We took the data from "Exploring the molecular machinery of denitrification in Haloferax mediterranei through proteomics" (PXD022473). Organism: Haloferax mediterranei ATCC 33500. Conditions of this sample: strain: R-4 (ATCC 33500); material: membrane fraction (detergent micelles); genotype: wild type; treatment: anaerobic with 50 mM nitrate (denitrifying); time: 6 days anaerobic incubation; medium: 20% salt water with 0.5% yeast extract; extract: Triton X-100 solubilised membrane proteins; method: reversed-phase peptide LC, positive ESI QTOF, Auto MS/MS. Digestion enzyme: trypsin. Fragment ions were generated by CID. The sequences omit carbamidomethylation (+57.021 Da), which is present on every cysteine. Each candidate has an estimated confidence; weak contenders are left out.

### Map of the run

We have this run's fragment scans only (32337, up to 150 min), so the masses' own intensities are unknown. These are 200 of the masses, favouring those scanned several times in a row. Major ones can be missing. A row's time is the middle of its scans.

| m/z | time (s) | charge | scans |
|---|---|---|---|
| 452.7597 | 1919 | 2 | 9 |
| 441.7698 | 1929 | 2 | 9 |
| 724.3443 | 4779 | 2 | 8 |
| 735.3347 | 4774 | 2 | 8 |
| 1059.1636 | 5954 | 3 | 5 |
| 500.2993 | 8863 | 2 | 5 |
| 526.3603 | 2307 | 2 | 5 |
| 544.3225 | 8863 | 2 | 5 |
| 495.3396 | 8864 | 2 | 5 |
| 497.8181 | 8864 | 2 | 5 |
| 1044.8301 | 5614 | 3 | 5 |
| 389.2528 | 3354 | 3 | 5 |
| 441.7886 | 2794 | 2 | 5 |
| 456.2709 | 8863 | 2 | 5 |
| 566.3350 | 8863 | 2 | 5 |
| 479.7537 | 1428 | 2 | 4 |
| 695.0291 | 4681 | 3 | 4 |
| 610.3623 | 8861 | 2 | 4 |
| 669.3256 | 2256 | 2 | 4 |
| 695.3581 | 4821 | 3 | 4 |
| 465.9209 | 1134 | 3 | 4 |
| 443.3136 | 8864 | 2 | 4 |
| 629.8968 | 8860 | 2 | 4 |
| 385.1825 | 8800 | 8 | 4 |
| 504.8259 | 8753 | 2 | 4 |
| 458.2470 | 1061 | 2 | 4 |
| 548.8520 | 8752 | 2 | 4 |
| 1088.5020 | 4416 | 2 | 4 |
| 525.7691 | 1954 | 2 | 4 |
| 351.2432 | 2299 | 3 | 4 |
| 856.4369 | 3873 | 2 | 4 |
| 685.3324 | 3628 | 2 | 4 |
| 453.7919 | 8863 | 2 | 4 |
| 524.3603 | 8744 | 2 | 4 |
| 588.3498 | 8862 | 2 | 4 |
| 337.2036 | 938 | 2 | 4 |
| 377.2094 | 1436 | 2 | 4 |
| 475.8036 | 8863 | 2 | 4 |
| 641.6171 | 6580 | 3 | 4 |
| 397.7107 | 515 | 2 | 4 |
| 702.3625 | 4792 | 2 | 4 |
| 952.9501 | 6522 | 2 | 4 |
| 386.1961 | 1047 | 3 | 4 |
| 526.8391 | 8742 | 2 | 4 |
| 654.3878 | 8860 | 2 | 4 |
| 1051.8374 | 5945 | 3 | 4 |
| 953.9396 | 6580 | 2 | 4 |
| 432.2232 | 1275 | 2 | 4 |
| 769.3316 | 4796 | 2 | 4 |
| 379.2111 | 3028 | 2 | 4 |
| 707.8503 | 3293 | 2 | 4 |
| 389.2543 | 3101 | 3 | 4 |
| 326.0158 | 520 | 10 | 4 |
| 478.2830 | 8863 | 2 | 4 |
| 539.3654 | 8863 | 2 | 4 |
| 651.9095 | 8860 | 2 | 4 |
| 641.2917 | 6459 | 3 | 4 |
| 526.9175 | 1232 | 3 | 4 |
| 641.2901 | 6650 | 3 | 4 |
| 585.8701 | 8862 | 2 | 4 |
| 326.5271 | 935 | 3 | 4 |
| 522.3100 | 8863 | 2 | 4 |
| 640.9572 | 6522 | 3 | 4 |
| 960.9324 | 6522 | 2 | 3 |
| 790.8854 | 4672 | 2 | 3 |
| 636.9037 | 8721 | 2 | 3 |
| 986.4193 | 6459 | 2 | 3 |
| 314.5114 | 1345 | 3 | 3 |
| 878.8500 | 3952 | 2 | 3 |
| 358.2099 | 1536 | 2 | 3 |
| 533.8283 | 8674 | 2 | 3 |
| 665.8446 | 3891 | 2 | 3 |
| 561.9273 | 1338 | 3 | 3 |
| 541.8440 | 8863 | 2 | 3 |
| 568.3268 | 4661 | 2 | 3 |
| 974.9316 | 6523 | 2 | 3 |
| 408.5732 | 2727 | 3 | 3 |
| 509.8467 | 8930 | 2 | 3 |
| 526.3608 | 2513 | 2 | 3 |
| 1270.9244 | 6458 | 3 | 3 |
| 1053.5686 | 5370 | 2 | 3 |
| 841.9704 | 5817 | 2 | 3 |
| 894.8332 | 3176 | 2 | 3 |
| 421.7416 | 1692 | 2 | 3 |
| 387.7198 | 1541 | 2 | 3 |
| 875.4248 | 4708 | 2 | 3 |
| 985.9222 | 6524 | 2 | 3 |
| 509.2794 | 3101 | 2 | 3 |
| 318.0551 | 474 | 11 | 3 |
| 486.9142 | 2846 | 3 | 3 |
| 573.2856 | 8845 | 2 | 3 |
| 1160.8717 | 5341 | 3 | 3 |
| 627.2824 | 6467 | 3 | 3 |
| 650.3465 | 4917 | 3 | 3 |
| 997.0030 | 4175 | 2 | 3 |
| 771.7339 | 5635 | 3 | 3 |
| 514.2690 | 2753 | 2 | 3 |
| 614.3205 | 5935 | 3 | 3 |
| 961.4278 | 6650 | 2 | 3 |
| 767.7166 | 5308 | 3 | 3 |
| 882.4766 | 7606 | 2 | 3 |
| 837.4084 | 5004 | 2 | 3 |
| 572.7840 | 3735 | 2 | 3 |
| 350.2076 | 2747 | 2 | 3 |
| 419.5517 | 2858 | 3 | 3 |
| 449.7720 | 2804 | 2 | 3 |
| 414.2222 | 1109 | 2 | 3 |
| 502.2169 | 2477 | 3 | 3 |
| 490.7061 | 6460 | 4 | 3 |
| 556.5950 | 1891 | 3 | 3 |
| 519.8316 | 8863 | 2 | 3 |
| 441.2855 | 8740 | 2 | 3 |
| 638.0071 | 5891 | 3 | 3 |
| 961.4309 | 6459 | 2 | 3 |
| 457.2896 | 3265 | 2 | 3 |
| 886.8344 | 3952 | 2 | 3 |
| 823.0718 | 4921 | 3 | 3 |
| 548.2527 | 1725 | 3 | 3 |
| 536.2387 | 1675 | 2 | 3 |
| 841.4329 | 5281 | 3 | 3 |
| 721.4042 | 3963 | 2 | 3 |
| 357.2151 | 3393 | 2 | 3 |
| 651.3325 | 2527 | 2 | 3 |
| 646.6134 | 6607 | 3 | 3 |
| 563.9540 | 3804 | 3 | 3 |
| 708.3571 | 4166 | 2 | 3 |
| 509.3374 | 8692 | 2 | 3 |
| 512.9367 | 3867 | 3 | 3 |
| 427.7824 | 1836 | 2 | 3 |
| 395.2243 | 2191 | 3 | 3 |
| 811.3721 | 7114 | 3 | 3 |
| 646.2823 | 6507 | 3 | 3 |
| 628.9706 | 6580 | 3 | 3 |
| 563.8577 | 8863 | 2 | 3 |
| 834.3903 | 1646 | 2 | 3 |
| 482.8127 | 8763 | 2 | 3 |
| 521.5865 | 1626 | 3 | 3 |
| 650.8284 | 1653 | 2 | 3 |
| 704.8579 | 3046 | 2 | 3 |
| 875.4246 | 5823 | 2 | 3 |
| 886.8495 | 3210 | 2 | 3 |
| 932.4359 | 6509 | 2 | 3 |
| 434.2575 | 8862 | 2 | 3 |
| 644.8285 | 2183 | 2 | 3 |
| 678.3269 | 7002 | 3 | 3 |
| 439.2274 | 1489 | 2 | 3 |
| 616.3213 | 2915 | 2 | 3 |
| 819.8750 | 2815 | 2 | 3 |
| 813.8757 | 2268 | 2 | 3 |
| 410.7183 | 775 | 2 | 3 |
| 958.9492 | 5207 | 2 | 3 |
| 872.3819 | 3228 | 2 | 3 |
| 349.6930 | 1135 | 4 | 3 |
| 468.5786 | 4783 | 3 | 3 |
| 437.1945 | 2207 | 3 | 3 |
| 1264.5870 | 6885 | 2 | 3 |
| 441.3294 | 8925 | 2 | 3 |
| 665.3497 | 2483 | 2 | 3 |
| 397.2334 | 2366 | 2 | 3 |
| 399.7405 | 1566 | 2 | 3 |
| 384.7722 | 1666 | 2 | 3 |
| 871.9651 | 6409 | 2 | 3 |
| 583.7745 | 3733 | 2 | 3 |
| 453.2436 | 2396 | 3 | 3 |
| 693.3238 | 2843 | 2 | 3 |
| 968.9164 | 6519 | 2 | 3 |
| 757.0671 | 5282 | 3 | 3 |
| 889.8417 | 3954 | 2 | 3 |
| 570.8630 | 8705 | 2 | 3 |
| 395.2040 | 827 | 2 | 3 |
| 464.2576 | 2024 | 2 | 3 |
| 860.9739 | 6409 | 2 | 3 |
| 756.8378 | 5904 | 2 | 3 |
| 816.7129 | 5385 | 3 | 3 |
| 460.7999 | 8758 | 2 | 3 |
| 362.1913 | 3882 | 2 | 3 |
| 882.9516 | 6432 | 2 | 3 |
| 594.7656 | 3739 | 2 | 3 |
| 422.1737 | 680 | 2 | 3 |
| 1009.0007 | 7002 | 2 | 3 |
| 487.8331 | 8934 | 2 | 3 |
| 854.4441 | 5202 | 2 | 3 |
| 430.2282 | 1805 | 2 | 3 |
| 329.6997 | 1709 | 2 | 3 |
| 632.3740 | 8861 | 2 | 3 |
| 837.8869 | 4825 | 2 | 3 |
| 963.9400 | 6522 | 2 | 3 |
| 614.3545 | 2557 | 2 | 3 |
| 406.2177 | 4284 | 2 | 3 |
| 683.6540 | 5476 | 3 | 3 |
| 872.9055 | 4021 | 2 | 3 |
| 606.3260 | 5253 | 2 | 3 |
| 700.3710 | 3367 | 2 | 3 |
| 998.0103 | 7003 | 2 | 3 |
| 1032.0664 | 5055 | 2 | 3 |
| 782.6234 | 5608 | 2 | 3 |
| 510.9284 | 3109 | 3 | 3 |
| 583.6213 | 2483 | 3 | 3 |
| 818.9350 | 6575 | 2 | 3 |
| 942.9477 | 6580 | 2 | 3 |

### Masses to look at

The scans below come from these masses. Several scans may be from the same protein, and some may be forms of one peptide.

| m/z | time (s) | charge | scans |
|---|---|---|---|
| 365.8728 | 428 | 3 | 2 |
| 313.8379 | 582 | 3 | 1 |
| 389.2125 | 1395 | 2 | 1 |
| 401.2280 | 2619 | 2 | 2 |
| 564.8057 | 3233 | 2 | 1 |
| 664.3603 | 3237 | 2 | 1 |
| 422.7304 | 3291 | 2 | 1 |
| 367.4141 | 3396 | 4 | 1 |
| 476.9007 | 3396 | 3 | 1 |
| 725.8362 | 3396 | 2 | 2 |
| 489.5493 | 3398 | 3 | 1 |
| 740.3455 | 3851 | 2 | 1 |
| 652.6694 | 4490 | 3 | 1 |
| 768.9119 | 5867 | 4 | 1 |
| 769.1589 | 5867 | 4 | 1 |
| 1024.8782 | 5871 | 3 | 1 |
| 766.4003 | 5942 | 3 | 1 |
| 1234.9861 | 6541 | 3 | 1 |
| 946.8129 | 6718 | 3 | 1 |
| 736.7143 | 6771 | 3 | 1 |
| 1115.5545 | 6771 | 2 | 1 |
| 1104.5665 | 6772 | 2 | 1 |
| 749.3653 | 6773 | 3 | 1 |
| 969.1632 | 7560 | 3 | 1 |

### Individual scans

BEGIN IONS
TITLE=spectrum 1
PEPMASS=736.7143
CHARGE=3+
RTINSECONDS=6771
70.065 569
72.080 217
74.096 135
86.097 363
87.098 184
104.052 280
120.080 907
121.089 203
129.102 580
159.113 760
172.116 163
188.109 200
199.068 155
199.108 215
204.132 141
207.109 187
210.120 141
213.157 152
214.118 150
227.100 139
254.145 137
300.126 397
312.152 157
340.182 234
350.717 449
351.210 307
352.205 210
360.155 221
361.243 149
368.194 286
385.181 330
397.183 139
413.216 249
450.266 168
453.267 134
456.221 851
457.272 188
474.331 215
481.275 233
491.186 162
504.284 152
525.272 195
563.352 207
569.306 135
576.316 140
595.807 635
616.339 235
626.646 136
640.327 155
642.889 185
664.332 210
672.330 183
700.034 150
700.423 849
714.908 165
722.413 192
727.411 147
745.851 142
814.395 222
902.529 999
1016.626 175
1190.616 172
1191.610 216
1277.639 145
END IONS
Likeliest peptide: SVGLFANIESPDFMPELITK (90%)
Identified fragments: 361.243: y3 | 474.331: y4 | 700.423: y6 | 350.717: y6^2 | 1190.616: y10 | 595.807: y10^2 | 1277.639: y11 | 504.284: b5 | 129.102: y1-H2O | 672.330: b7-NH3 | 159.113: a2 | 360.155: internal-PDF | 70.065: imm. P | 72.080: imm. V | 86.097: imm. L/I | 104.052: imm. M | 120.080: imm. F | 1191.610: y10 M+1

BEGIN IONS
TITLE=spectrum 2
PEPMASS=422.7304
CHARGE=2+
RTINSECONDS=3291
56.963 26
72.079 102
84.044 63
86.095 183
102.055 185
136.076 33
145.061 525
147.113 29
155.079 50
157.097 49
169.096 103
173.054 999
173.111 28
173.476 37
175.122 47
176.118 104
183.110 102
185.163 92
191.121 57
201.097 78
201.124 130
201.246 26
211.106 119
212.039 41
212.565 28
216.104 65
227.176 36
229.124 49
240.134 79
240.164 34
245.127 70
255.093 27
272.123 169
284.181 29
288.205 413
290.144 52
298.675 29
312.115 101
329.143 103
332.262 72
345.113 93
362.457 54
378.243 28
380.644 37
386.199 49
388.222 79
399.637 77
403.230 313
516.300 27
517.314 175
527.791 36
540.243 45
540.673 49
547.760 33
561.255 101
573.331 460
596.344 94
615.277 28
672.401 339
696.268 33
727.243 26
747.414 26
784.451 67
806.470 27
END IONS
Likeliest peptide: (+43.01)-EVGLDLR (90%)
Identified fragments: 175.122: y1 | 288.205: y2 | 403.230: y3 | 573.331: y5 | 672.401: y6 | 173.054: b1 | 272.123: b2 | 329.143: b3 | 386.199: y3-NH3 | 145.061: a1 | 157.097: internal-VG | 72.079: imm. V | 84.044: imm. E-H2O | 86.095: imm. L/I | 102.055: imm. E

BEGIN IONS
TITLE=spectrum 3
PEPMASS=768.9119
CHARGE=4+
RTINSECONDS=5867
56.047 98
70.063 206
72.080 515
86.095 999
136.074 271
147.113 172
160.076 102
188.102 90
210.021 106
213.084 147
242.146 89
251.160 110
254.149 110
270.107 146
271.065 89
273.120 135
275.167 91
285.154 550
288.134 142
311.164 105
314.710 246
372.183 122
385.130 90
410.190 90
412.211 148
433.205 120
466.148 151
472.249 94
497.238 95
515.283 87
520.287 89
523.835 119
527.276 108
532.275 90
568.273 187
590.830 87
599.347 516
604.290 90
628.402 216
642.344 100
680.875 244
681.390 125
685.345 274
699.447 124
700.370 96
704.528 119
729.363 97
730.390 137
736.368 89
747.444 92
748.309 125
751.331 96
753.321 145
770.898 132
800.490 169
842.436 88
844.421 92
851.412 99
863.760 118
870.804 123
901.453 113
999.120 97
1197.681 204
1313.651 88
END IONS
Likeliest peptide: ADIQSAVSAATNLSVNAVYPTAQTAPSLIAK (60%)
Identified fragments: 147.113: y1 | 628.402: y6 | 314.710: y6^2 | 699.447: y7 | 800.490: y8 | 1197.681: y12 | 599.347: y12^2 | 680.875: y13^2 | 685.345: b7 | 590.830: y12-NH3^2 | 497.238: b5-H2O | 568.273: b6-H2O | 285.154: internal-VNA | 70.063: imm. P | 72.080: imm. V | 86.095: imm. L/I | 136.074: imm. Y

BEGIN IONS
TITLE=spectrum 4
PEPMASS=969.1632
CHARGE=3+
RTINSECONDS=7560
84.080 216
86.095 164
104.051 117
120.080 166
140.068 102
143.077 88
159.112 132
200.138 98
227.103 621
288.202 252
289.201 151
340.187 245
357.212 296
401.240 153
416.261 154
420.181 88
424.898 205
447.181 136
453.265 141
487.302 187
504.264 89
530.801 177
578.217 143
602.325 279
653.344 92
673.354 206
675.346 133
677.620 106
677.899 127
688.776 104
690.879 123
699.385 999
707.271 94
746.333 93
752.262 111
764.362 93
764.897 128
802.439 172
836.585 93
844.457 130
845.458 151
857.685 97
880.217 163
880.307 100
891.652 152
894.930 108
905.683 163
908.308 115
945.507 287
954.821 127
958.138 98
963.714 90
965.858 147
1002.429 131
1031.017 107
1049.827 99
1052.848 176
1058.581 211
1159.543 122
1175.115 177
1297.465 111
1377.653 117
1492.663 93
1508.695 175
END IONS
Likeliest peptide: SVGLFANIESPDFMPELITK(+43.01)ADAQLR (40%)
Identified fragments: 288.202: y2 | 416.261: y3 | 487.302: y4 | 602.325: y5 | 673.354: y6 | 844.457: y7 | 945.507: y8 | 1058.581: y9 | 699.385: y12^2 | 764.897: y13^2 | 357.212: b4 | 802.439: b8 | 1377.653: b13 | 1508.695: b14 | 690.879: y12-NH3^2 | 159.112: a2 | 227.103: internal-PE | 340.187: internal-PEL | 447.181: internal-SPDF | 453.265: internal-PELI | 86.095: imm. L/I | 104.051: imm. M | 120.080: imm. F

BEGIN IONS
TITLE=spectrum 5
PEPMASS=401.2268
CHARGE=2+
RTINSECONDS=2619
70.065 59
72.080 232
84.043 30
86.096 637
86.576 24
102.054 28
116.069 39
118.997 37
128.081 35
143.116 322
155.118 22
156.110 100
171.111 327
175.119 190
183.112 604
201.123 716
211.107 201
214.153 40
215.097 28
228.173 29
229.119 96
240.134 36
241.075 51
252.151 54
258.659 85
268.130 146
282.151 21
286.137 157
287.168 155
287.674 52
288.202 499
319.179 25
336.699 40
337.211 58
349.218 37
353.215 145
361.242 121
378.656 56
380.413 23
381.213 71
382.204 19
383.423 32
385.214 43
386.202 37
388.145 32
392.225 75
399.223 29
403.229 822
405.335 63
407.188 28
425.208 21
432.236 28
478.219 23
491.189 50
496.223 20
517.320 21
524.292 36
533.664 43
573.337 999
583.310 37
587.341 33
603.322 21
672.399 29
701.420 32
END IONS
Compared with scan 2, the neutral mass is about 43.01 Da lighter. Shared peaks include scan 2's y1, y2, y3, y5 and y6. Shifted by that mass: that scan's b2 to 229.119, b3 to 286.137.
Likeliest peptide: EVGLDLR (99%)
Identified fragments: 175.119: y1 | 288.202: y2 | 403.229: y3 | 258.659: y4^2 | 573.337: y5 | 287.168: y5^2 | 672.399: y6 | 229.119: b2 | 286.137: b3 | 399.223: b4 | 385.214: y3-H2O | 386.202: y3-NH3 | 211.107: b2-H2O | 268.130: b3-H2O | 381.213: b4-H2O | 102.054: a1 | 201.123: a2 | 392.225: precursor-H2O^2 | 143.116: internal-GL-CO | 171.111: internal-GL | 72.080: imm. V | 84.043: imm. E-H2O | 86.096: imm. L/I

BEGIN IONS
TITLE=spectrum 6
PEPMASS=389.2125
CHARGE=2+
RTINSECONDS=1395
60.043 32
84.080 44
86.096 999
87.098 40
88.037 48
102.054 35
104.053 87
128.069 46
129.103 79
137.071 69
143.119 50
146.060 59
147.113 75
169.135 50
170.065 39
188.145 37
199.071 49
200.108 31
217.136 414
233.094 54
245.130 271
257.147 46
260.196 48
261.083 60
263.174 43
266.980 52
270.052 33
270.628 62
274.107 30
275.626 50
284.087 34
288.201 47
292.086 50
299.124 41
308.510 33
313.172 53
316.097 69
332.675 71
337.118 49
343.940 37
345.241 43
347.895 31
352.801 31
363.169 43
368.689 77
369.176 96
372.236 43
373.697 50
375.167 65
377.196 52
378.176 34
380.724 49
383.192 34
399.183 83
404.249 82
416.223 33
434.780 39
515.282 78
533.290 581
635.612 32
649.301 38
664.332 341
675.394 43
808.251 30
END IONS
Likeliest peptide: IMEGSIK (99%)
Identified fragments: 147.113: y1 | 260.196: y2 | 404.249: y4 | 533.290: y5 | 664.332: y6 | 332.675: y6^2 | 245.130: b2 | 129.103: y1-H2O | 515.282: y5-H2O | 217.136: a2 | 60.043: imm. S | 84.080: imm. K-NH3 | 86.096: imm. L/I | 102.054: imm. E | 104.053: imm. M | 87.098: imm. L/I M+1

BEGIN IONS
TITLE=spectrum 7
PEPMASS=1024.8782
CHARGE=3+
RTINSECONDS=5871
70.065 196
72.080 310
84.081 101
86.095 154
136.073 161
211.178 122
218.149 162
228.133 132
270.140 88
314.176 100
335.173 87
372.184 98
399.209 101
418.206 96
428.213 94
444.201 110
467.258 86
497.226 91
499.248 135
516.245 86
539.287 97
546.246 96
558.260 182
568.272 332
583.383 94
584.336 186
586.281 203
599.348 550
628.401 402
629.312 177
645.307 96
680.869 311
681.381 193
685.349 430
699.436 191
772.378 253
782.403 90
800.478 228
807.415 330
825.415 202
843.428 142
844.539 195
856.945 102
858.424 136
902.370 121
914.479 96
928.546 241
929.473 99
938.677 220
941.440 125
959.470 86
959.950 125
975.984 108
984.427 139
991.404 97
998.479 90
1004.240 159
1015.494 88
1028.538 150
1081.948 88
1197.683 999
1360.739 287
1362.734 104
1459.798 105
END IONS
Likeliest peptide: ADIQSAVSAATNLSVNAVYPTAQTAPSLIAK (90%)
Identified fragments: 218.149: y2 | 628.401: y6 | 699.436: y7 | 800.478: y8 | 928.546: y9 | 1197.683: y12 | 599.348: y12^2 | 1360.739: y13 | 680.869: y13^2 | 1459.798: y14 | 428.213: b4 | 586.281: b6 | 685.349: b7 | 772.378: b8 | 843.428: b9 | 1015.494: b11 | 497.226: b5-H2O | 568.272: b6-H2O | 825.415: b9-H2O | 998.479: b11-NH3 | 228.133: internal-NL | 372.184: internal-SVNA | 499.248: internal-PTAQT | 70.065: imm. P | 72.080: imm. V | 84.081: imm. K-NH3 | 86.095: imm. L/I | 136.073: imm. Y

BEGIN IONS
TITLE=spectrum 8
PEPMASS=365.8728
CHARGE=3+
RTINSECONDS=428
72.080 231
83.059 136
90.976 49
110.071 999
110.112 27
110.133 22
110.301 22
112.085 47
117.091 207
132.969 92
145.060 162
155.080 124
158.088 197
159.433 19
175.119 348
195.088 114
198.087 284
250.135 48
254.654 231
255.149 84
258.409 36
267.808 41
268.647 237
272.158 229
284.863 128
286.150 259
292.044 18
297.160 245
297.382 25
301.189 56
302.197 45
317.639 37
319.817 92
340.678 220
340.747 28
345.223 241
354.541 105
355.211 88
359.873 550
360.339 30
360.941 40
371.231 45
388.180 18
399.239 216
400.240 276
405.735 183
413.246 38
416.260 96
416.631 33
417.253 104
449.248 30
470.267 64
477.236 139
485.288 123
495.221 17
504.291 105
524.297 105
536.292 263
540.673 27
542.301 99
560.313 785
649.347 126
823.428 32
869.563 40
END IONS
Likeliest peptide: RELHGSAAVR (99%)
Identified fragments: 175.119: y1 | 345.223: y3 | 416.260: y4 | 560.313: y6 | 405.735: y8^2 | 286.150: b2 | 399.239: b3 | 536.292: b4 | 268.647: b4^2 | 297.160: b5^2 | 340.678: b6^2 | 542.301: y6-H2O | 145.060: internal-GS | 195.088: internal-HG | 72.080: imm. V | 110.071: imm. H

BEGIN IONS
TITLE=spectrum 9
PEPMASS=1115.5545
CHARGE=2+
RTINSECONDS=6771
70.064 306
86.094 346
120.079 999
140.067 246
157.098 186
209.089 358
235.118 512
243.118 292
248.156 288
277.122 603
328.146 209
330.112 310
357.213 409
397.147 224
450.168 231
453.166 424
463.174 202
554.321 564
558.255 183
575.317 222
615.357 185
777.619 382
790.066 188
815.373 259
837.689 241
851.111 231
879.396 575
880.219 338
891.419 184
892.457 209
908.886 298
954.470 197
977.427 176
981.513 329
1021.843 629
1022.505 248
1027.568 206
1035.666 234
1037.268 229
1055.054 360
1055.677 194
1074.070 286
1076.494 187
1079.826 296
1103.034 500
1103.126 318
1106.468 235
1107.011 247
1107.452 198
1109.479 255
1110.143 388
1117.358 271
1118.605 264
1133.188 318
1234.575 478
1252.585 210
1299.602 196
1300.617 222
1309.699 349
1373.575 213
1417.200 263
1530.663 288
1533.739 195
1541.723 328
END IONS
Likeliest peptide: unknown

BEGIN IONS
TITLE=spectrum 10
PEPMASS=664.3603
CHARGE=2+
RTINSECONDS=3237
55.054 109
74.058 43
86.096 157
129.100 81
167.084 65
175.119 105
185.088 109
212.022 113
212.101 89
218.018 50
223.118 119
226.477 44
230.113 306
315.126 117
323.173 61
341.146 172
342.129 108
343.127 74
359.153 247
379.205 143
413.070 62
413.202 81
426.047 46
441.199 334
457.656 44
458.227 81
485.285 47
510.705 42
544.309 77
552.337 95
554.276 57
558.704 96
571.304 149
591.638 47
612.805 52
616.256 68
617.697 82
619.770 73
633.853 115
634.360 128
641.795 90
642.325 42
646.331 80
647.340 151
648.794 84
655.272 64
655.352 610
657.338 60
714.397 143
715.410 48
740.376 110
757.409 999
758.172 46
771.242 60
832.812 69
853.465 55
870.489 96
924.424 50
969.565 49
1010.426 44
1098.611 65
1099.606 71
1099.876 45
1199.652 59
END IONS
Likeliest peptide: QTEVIPQWK(+43.01)R (80%)
Identified fragments: 175.119: y1 | 757.409: y5 | 379.205: y5^2 | 870.489: y6 | 969.565: y7 | 485.285: y7^2 | 1098.611: y8 | 1199.652: y9 | 230.113: b2 | 359.153: b3 | 458.227: b4 | 571.304: b5 | 740.376: y5-NH3 | 853.465: y6-NH3 | 212.101: b2-H2O | 341.146: b3-H2O | 342.129: b3-NH3 | 441.199: b4-NH3 | 554.276: b5-NH3 | 655.352: precursor-H2O^2 | 86.096: imm. L/I | 1099.606: y8 M+1

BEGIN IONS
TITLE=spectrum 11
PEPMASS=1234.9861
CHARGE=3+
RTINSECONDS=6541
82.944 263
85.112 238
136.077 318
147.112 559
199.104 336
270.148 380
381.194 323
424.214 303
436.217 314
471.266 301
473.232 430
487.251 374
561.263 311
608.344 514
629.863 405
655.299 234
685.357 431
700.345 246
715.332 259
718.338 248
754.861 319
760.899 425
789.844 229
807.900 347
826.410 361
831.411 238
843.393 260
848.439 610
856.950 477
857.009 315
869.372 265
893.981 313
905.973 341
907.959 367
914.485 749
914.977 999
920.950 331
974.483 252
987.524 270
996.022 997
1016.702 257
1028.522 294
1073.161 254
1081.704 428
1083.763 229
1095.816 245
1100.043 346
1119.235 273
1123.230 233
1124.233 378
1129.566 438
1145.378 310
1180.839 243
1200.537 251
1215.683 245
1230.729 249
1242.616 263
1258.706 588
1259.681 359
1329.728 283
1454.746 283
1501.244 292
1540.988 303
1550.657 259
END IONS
Likeliest peptide: ADIQSAVSAATNLSVNAVYPTAQTAPSLIAKATSEAK(+43.01) (40%)
Identified fragments: 848.439: y8 | 1258.706: y12 | 629.863: y12^2 | 1329.728: y13 | 914.485: y18^2 | 996.022: y19^2 | 685.357: b7 | 1129.566: b12 | 1242.616: b13 | 831.411: y8-NH3 | 856.950: y17-H2O^2 | 905.973: y18-NH3^2 | 987.524: y19-NH3^2 | 826.410: b9-NH3 | 136.077: imm. Y

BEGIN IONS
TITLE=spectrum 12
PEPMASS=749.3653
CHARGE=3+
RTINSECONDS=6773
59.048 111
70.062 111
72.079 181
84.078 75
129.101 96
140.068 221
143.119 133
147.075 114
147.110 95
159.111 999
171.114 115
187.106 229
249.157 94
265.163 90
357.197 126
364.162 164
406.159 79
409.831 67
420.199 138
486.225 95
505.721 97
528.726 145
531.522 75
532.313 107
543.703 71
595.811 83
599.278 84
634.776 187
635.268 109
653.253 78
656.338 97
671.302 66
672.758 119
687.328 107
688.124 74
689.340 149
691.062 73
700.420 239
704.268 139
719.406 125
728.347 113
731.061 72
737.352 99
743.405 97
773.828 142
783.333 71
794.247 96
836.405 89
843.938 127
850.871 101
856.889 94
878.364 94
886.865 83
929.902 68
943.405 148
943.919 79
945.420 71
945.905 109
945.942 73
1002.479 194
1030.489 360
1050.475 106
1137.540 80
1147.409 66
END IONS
Likeliest peptide: SVGLFANIESPDFMPELITK with a calcium ion in place of two protons (+37.947 Da) (unlocalised) (30%)
Identified fragments: 147.110: y1 | 700.420: y6 | 595.811: y10^2 | 945.420: y16^2 | 1030.489: y18^2 | 687.328: y18^3 | 187.106: b2 | 129.101: y1-H2O | 159.111: a2 | 70.062: imm. P | 72.079: imm. V

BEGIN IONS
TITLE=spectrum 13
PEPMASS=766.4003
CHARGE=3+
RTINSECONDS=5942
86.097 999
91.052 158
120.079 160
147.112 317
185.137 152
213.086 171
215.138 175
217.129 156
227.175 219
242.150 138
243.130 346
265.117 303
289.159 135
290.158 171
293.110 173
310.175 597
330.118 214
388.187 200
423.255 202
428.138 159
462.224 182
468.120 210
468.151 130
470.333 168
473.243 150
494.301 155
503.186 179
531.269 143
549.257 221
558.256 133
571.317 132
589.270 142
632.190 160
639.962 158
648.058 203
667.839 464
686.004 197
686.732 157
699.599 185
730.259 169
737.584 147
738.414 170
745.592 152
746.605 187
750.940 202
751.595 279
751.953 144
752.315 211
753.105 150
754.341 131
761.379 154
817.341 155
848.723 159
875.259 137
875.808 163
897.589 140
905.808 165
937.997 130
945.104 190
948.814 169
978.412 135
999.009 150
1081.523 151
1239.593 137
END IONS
Likeliest peptide: EYIAGQVALIGTNDNPFALYK (90%)
Identified fragments: 147.112: y1 | 310.175: y2 | 423.255: y3 | 494.301: y4 | 738.414: y6 | 1081.523: y9 | 1239.593: y11 | 293.110: b2 | 761.379: b7 | 667.839: y12-H2O^2 | 388.187: b3-H2O | 265.117: a2 | 242.150: internal-IAG | 86.097: imm. L/I | 120.079: imm. F

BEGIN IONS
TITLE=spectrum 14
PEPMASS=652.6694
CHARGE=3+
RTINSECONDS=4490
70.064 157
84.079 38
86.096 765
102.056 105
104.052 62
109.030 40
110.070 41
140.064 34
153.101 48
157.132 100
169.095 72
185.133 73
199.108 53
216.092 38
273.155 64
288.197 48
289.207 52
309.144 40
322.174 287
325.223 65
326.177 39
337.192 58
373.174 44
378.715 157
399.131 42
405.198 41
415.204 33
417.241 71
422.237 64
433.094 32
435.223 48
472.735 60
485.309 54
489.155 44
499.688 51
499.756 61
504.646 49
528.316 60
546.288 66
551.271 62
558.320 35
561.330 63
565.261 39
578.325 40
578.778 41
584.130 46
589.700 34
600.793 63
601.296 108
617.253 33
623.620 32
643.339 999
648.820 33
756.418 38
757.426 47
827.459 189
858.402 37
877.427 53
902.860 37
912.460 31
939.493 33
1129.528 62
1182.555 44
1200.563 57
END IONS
Likeliest peptide: ALATK(+43.01)IDDEEALPEELR (35%)
Identified fragments: 417.241: y3 | 546.288: y4 | 643.339: y5 | 322.174: y5^2 | 827.459: y7 | 528.316: b5 | 756.418: b7 | 378.715: b7^2 | 1129.528: b10 | 1200.563: b11 | 600.793: b11^2 | 939.493: y8-NH3 | 877.427: y15-H2O^2 | 1182.555: b11-H2O | 648.820: b12-NH3^2 | 157.132: a2 | 273.155: internal-TK(+43.01) | 70.064: imm. P | 86.096: imm. L/I | 102.056: imm. E

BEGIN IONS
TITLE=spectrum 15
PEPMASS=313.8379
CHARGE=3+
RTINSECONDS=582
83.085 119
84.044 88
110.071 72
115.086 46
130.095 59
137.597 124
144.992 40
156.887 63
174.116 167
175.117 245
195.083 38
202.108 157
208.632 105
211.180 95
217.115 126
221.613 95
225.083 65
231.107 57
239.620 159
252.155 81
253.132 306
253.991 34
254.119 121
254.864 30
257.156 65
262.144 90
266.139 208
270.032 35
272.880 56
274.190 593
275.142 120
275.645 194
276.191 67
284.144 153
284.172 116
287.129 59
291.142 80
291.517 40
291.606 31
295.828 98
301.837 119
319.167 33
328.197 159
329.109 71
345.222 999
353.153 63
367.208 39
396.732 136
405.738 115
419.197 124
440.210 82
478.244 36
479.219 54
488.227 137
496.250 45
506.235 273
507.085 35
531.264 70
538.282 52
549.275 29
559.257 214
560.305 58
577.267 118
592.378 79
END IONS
Relative to scan 8, this peptide measures about 156.10 Da lighter. Recurring here: that scan's y1, y3, y6 and y8^2.
Likeliest peptide: ELHGSAAVR (99%)
Identified fragments: 175.117: y1 | 274.190: y2 | 137.597: y2^2 | 345.222: y3 | 208.632: y4^2 | 252.155: y5^2 | 560.305: y6 | 405.738: y8^2 | 257.156: y2-NH3 | 328.197: y3-NH3 | 396.732: y8-H2O^2 | 419.197: b4-H2O | 506.235: b5-H2O | 577.267: b6-H2O | 353.153: internal-HGSA | 84.044: imm. E-H2O | 110.071: imm. H

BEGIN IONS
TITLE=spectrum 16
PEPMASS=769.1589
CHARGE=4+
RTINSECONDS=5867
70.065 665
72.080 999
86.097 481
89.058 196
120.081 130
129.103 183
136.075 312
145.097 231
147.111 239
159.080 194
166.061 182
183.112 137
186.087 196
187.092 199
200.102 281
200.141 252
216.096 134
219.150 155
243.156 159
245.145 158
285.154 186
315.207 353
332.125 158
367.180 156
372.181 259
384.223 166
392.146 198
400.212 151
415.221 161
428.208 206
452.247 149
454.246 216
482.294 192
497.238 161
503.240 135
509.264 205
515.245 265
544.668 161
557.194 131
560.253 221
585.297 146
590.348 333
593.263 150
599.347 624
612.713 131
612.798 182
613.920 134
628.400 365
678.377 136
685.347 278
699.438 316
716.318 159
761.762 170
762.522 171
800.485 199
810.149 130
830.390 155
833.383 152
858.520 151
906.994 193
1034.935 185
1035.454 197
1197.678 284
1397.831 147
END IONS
Likeliest peptide: ADIQSAVSAATNLSVN(+0.98)AVYPTAQTAPSLIAK (35%) or ADIQSAVSAATN(+0.98)LSVNAVYPTAQTAPSLIAK (35%) or ADIQSAVSAATNLSVNAVYPTAQTAPSLIAK selected as M+1 (20%)
The extra dalton could be deamidation or an isotope peak.
Identified fragments (top candidate): 147.111: y1 | 628.400: y6 | 699.438: y7 | 800.485: y8 | 1197.678: y12 | 599.347: y12^2 | 428.208: b4 | 515.245: b5 | 685.347: b7 | 129.103: y1-H2O | 590.348: y12-H2O^2 | 497.238: b5-H2O | 482.294: internal-PSLIA | 70.065: imm. P | 72.080: imm. V | 86.097: imm. L/I | 136.075: imm. Y

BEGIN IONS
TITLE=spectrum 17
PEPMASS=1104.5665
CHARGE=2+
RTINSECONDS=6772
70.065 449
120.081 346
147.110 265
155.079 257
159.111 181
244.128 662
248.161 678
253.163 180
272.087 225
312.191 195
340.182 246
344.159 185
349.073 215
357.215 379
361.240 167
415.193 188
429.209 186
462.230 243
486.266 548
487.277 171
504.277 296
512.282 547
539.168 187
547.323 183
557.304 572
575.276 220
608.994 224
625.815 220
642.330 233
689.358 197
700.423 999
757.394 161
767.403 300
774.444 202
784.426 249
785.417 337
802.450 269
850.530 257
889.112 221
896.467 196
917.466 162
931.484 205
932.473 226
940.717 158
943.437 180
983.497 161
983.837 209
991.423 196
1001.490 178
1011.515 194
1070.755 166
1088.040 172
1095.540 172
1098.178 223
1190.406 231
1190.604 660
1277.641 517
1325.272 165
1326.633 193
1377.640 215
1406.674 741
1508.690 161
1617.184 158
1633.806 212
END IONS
The same neutral mass as scan 1, in a different charge state and at about the same time. The peaks in common include that scan's b5, y3, y6, y10 and y11.
Likeliest peptide: SVGLFANIESPDFMPELITK (99%)
Identified fragments: 147.110: y1 | 248.161: y2 | 361.240: y3 | 700.423: y6 | 1190.604: y10 | 1277.641: y11 | 1406.674: y12 | 1633.806: y14 | 1011.515: y18^2 | 244.128: b3 | 357.215: b4 | 504.277: b5 | 689.358: b7 | 802.450: b8 | 931.484: b9 | 1377.640: b13 | 1508.690: b14 | 917.466: y16-H2O^2 | 486.266: b5-H2O | 557.304: b6-H2O | 784.426: b8-H2O | 785.417: b8-NH3 | 1001.490: b10-NH3 | 159.111: a2 | 774.444: a8 | 1095.540: precursor-H2O^2 | 70.065: imm. P | 120.081: imm. F

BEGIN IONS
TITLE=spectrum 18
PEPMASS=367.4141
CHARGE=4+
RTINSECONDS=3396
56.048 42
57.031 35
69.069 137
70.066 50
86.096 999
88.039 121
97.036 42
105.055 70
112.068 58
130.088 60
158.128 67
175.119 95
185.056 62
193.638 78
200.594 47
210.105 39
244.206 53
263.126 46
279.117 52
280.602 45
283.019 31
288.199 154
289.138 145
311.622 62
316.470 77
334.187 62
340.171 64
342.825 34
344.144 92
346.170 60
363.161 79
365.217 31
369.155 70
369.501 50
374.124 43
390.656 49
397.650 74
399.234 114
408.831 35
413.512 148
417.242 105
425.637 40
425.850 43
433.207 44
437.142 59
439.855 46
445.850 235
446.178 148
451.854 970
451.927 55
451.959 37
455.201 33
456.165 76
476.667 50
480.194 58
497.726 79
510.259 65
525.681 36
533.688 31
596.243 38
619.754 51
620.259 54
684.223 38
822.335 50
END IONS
Likeliest peptide: IDDEEALPEELR and a calcium ion in place of two protons (+37.947 Da), position not fixed by the fragments (90%)
Identified fragments: 175.119: y1 | 288.199: y2 | 417.242: y3 | 433.207: y7^2 | 497.726: y8^2 | 619.754: y10^2 | 344.144: b3 | 399.234: y3-H2O | 363.161: precursor-NH3^4 | 70.066: imm. P | 86.096: imm. L/I | 88.039: imm. D | 620.259: y10^2 M+1

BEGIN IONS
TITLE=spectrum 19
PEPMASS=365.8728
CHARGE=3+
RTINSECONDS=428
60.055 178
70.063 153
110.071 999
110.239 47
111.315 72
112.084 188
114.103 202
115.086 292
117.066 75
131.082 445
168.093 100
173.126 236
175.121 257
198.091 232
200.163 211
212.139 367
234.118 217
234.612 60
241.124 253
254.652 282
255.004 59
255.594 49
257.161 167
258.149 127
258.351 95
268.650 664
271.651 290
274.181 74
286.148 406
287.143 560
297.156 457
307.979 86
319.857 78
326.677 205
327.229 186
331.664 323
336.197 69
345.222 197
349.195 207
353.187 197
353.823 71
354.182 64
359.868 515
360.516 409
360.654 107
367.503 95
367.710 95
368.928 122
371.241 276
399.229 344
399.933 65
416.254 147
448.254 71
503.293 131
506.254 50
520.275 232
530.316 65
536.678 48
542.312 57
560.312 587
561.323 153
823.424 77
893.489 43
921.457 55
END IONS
Same precursor as scan 8 and at about the same time. Shared peaks include scan 8's b2, b3, b4^2, b5^2, y1, y3, y4 and y6.
Likeliest peptide: RELHGSAAVR (99%)
Identified fragments: 175.121: y1 | 274.181: y2 | 345.222: y3 | 416.254: y4 | 503.293: y5 | 560.312: y6 | 349.195: y7^2 | 286.148: b2 | 399.229: b3 | 268.650: b4^2 | 297.156: b5^2 | 257.161: y2-NH3 | 542.312: y6-H2O | 271.651: y6-H2O^2 | 331.664: b6-H2O^2 | 371.241: a3 | 359.868: precursor-H2O^3 | 110.071: imm. H

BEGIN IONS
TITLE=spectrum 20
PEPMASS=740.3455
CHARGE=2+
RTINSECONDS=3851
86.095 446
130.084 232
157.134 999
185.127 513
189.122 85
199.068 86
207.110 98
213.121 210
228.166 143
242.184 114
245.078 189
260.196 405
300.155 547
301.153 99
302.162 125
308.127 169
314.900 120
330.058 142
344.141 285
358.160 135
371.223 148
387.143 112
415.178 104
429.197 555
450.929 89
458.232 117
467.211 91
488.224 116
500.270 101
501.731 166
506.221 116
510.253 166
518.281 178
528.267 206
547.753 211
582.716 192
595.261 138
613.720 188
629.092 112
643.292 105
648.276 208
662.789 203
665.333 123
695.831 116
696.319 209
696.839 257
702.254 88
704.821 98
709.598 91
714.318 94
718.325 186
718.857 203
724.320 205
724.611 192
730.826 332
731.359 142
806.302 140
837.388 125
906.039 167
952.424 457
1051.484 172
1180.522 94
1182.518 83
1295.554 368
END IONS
Likeliest peptide: ALDEVN(+0.98)DGFEELK (99%)
Identified fragments: 260.196: y2 | 518.281: y4 | 837.388: y7 | 952.424: y8 | 1051.484: y9 | 1180.522: y10 | 1295.554: y11 | 648.276: y11^2 | 704.821: y12^2 | 185.127: b2 | 300.155: b3 | 429.197: b4 | 528.267: b5 | 643.292: b6 | 130.084: y1-NH3 | 242.184: y2-H2O | 371.223: y3-H2O | 500.270: y4-H2O | 695.831: y12-H2O^2 | 696.319: y12-NH3^2 | 510.253: b5-H2O | 157.134: a2 | 245.078: internal-DE | 344.141: internal-DEV | 358.160: internal-LDE | 86.095: imm. L/I

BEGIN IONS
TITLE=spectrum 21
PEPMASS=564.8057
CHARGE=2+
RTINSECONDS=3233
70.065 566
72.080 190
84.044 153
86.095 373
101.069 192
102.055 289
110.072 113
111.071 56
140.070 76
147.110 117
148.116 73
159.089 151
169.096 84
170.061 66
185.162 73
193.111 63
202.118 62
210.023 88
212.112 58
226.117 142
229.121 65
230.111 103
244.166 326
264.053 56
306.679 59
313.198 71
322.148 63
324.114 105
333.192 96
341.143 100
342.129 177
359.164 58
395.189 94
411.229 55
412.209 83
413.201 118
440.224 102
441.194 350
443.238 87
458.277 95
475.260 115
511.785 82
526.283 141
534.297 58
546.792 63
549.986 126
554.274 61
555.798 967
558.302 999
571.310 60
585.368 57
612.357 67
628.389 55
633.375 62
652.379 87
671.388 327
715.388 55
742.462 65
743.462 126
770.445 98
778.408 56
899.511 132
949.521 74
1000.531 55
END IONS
Likeliest peptide: QTEVIPQWK (99%)
Identified fragments: 333.192: y2 | 558.302: y4 | 671.388: y5 | 770.445: y6 | 899.511: y7 | 1000.531: y8 | 230.111: b2 | 571.310: b5 | 443.238: y3-H2O | 341.143: b3-H2O | 342.129: b3-NH3 | 441.194: b4-NH3 | 554.274: b5-NH3 | 778.408: b7-H2O | 101.069: a1 | 202.118: a2 | 555.798: precursor-H2O^2 | 226.117: internal-PQ | 70.065: imm. P | 72.080: imm. V | 84.044: imm. E-H2O | 86.095: imm. L/I | 102.055: imm. E | 159.089: imm. W

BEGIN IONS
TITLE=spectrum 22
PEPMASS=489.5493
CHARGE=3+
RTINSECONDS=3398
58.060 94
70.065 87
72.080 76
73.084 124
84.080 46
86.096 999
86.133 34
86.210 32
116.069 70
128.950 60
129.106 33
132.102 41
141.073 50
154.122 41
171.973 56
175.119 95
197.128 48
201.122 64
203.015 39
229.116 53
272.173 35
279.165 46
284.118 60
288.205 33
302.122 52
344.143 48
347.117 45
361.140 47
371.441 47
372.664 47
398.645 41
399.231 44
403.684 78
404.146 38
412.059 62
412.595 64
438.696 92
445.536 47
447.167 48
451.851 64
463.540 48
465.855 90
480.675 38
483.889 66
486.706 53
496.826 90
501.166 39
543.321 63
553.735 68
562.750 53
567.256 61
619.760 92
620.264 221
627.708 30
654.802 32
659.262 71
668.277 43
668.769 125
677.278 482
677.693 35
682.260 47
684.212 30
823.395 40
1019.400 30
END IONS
Likeliest peptide: no reliable match

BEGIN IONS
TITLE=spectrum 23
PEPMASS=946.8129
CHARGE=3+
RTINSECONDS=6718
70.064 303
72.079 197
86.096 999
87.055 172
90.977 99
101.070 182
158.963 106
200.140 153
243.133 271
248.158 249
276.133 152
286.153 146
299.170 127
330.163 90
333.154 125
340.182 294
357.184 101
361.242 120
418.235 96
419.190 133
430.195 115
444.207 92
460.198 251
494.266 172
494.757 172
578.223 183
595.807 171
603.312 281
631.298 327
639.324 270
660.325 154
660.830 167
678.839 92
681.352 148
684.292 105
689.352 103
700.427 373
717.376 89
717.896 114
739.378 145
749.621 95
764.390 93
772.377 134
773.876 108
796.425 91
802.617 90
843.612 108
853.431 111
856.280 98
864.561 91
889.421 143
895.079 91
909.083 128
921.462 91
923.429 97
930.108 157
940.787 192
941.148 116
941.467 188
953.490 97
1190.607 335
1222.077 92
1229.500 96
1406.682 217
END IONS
Likeliest peptide: ATSEAK(+43.01)SVGLFANIESPDFMPELITK (40%)
Identified fragments: 248.158: y2 | 361.242: y3 | 700.427: y6 | 1190.607: y10 | 595.807: y10^2 | 639.324: y11^2 | 1406.682: y12 | 460.198: b5 | 631.298: b6 | 494.266: b10^2 | 603.312: b12^2 | 660.325: b13^2 | 772.377: b15-H2O^2 | 941.148: precursor-NH3^3 | 243.133: internal-IE | 299.170: internal-ANI | 330.163: internal-IES | 333.154: internal-FAN | 340.182: internal-PEL | 444.207: internal-NIES | 70.064: imm. P | 72.079: imm. V | 86.096: imm. L/I | 87.055: imm. N | 660.830: b13^2 M+1

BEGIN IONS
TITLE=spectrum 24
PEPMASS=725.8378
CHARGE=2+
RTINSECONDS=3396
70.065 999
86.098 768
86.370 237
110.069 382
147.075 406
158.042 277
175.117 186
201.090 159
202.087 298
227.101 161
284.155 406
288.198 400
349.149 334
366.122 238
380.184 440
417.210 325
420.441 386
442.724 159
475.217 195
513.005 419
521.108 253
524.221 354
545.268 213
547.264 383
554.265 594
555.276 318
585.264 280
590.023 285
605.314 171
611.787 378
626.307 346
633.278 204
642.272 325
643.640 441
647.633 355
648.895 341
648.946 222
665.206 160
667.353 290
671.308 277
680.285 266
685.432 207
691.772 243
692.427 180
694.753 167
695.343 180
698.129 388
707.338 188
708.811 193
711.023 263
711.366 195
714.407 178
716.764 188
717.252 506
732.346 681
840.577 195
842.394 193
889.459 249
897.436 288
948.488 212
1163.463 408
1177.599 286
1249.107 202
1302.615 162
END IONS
Likeliest peptide: unassigned

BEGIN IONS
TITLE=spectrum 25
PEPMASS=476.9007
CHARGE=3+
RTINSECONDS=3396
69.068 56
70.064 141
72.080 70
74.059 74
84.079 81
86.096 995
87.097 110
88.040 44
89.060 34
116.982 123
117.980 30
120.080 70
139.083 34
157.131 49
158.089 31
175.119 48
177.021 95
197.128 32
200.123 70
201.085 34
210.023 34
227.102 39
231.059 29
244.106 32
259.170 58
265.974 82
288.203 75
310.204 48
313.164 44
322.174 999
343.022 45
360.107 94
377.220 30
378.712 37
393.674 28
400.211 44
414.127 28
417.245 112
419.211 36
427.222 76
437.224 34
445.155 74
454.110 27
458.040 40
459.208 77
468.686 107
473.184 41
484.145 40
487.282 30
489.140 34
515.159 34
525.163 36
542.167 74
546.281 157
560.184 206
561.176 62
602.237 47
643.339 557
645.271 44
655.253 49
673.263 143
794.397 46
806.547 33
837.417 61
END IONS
Relative to scan 18, this peptide measures about 37.95 Da lighter. Shared peaks include scan 18's y1, y2 and y3.
Likeliest peptide: IDDEEALPEELR (99%)
Identified fragments: 175.119: y1 | 288.203: y2 | 417.245: y3 | 546.281: y4 | 643.339: y5 | 322.174: y5^2 | 378.712: y6^2 | 473.184: b4 | 602.237: b5 | 673.263: b6 | 400.211: y3-NH3 | 200.123: y3-H2O^2 | 313.164: y5-H2O^2 | 655.253: b6-H2O | 645.271: a6 | 201.085: internal-EA | 227.102: internal-PE | 231.059: internal-DD | 445.155: internal-DEEA | 70.064: imm. P | 86.096: imm. L/I | 88.040: imm. D

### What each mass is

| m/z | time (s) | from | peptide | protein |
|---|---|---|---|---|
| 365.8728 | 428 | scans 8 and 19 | RELHGSAAVR | rplJ |
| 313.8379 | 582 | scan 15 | ELHGSAAVR | rplJ |
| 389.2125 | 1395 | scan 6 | IMEGSIK | rplJ |
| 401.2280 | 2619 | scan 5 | EVGLDLR | rplJ |
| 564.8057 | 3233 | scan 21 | QTEVIPQWK | rplJ |
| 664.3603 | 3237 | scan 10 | QTEVIPQWK(+43.01)R (uncertain) | rplJ, if the peptide is right |
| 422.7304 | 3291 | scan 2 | (+43.01)-EVGLDLR | rplJ |
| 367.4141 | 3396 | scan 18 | IDDEEALPEELR, carrying a calcium ion in place of two protons (+37.947 Da) at an undetermined site | rplJ |
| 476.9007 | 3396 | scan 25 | IDDEEALPEELR | rplJ |
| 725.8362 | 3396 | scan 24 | no label | - |
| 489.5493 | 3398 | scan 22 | no label | - |
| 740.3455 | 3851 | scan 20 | ALDEVN(+0.98)DGFEELK | rplJ |
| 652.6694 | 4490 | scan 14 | ALATK(+43.01)IDDEEALPEELR (only a guess) | rplJ, if the peptide is right |
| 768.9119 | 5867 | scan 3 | ADIQSAVSAATNLSVNAVYPTAQTAPSLIAK (uncertain) | rplJ, if the peptide is right |
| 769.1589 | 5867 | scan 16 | ADIQSAVSAATNLSVN(+0.98)AVYPTAQTAPSLIAK (uncertain) | rplJ |
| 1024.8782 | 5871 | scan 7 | ADIQSAVSAATNLSVNAVYPTAQTAPSLIAK | rplJ |
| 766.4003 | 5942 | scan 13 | EYIAGQVALIGTNDNPFALYK | rplJ |
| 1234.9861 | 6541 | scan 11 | ADIQSAVSAATNLSVNAVYPTAQTAPSLIAKATSEAK(+43.01) (only a guess) | rplJ, if the peptide is right |
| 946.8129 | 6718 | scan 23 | ATSEAK(+43.01)SVGLFANIESPDFMPELITK (only a guess) | rplJ, if the peptide is right |
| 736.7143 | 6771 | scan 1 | SVGLFANIESPDFMPELITK | rplJ |
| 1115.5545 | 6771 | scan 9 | no label | - |
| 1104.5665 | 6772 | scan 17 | SVGLFANIESPDFMPELITK | rplJ |
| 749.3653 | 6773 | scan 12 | SVGLFANIESPDFMPELITK, carrying a calcium ion in place of two protons (+37.947 Da) at an undetermined site (only a guess) | rplJ, if the peptide is right |
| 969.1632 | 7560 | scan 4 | SVGLFANIESPDFMPELITK(+43.01)ADAQLR (only a guess) | rplJ, if the peptide is right |

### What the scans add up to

- Scans 1, 2, 5, 6, 7, 8, 13, 15, 16, 17, 18, 19, 20, 21 and 25: 10 peptides of Large ribosomal subunit protein uL10 (rplJ, I3R884). These scans cover residues 8-16, 51-60, 70-103, 151-157, 188-194, 217-247, 254-273 and 285-296 of its 344 residues. Scans 3, 4, 10, 11, 12, 14 and 23 may belong here too.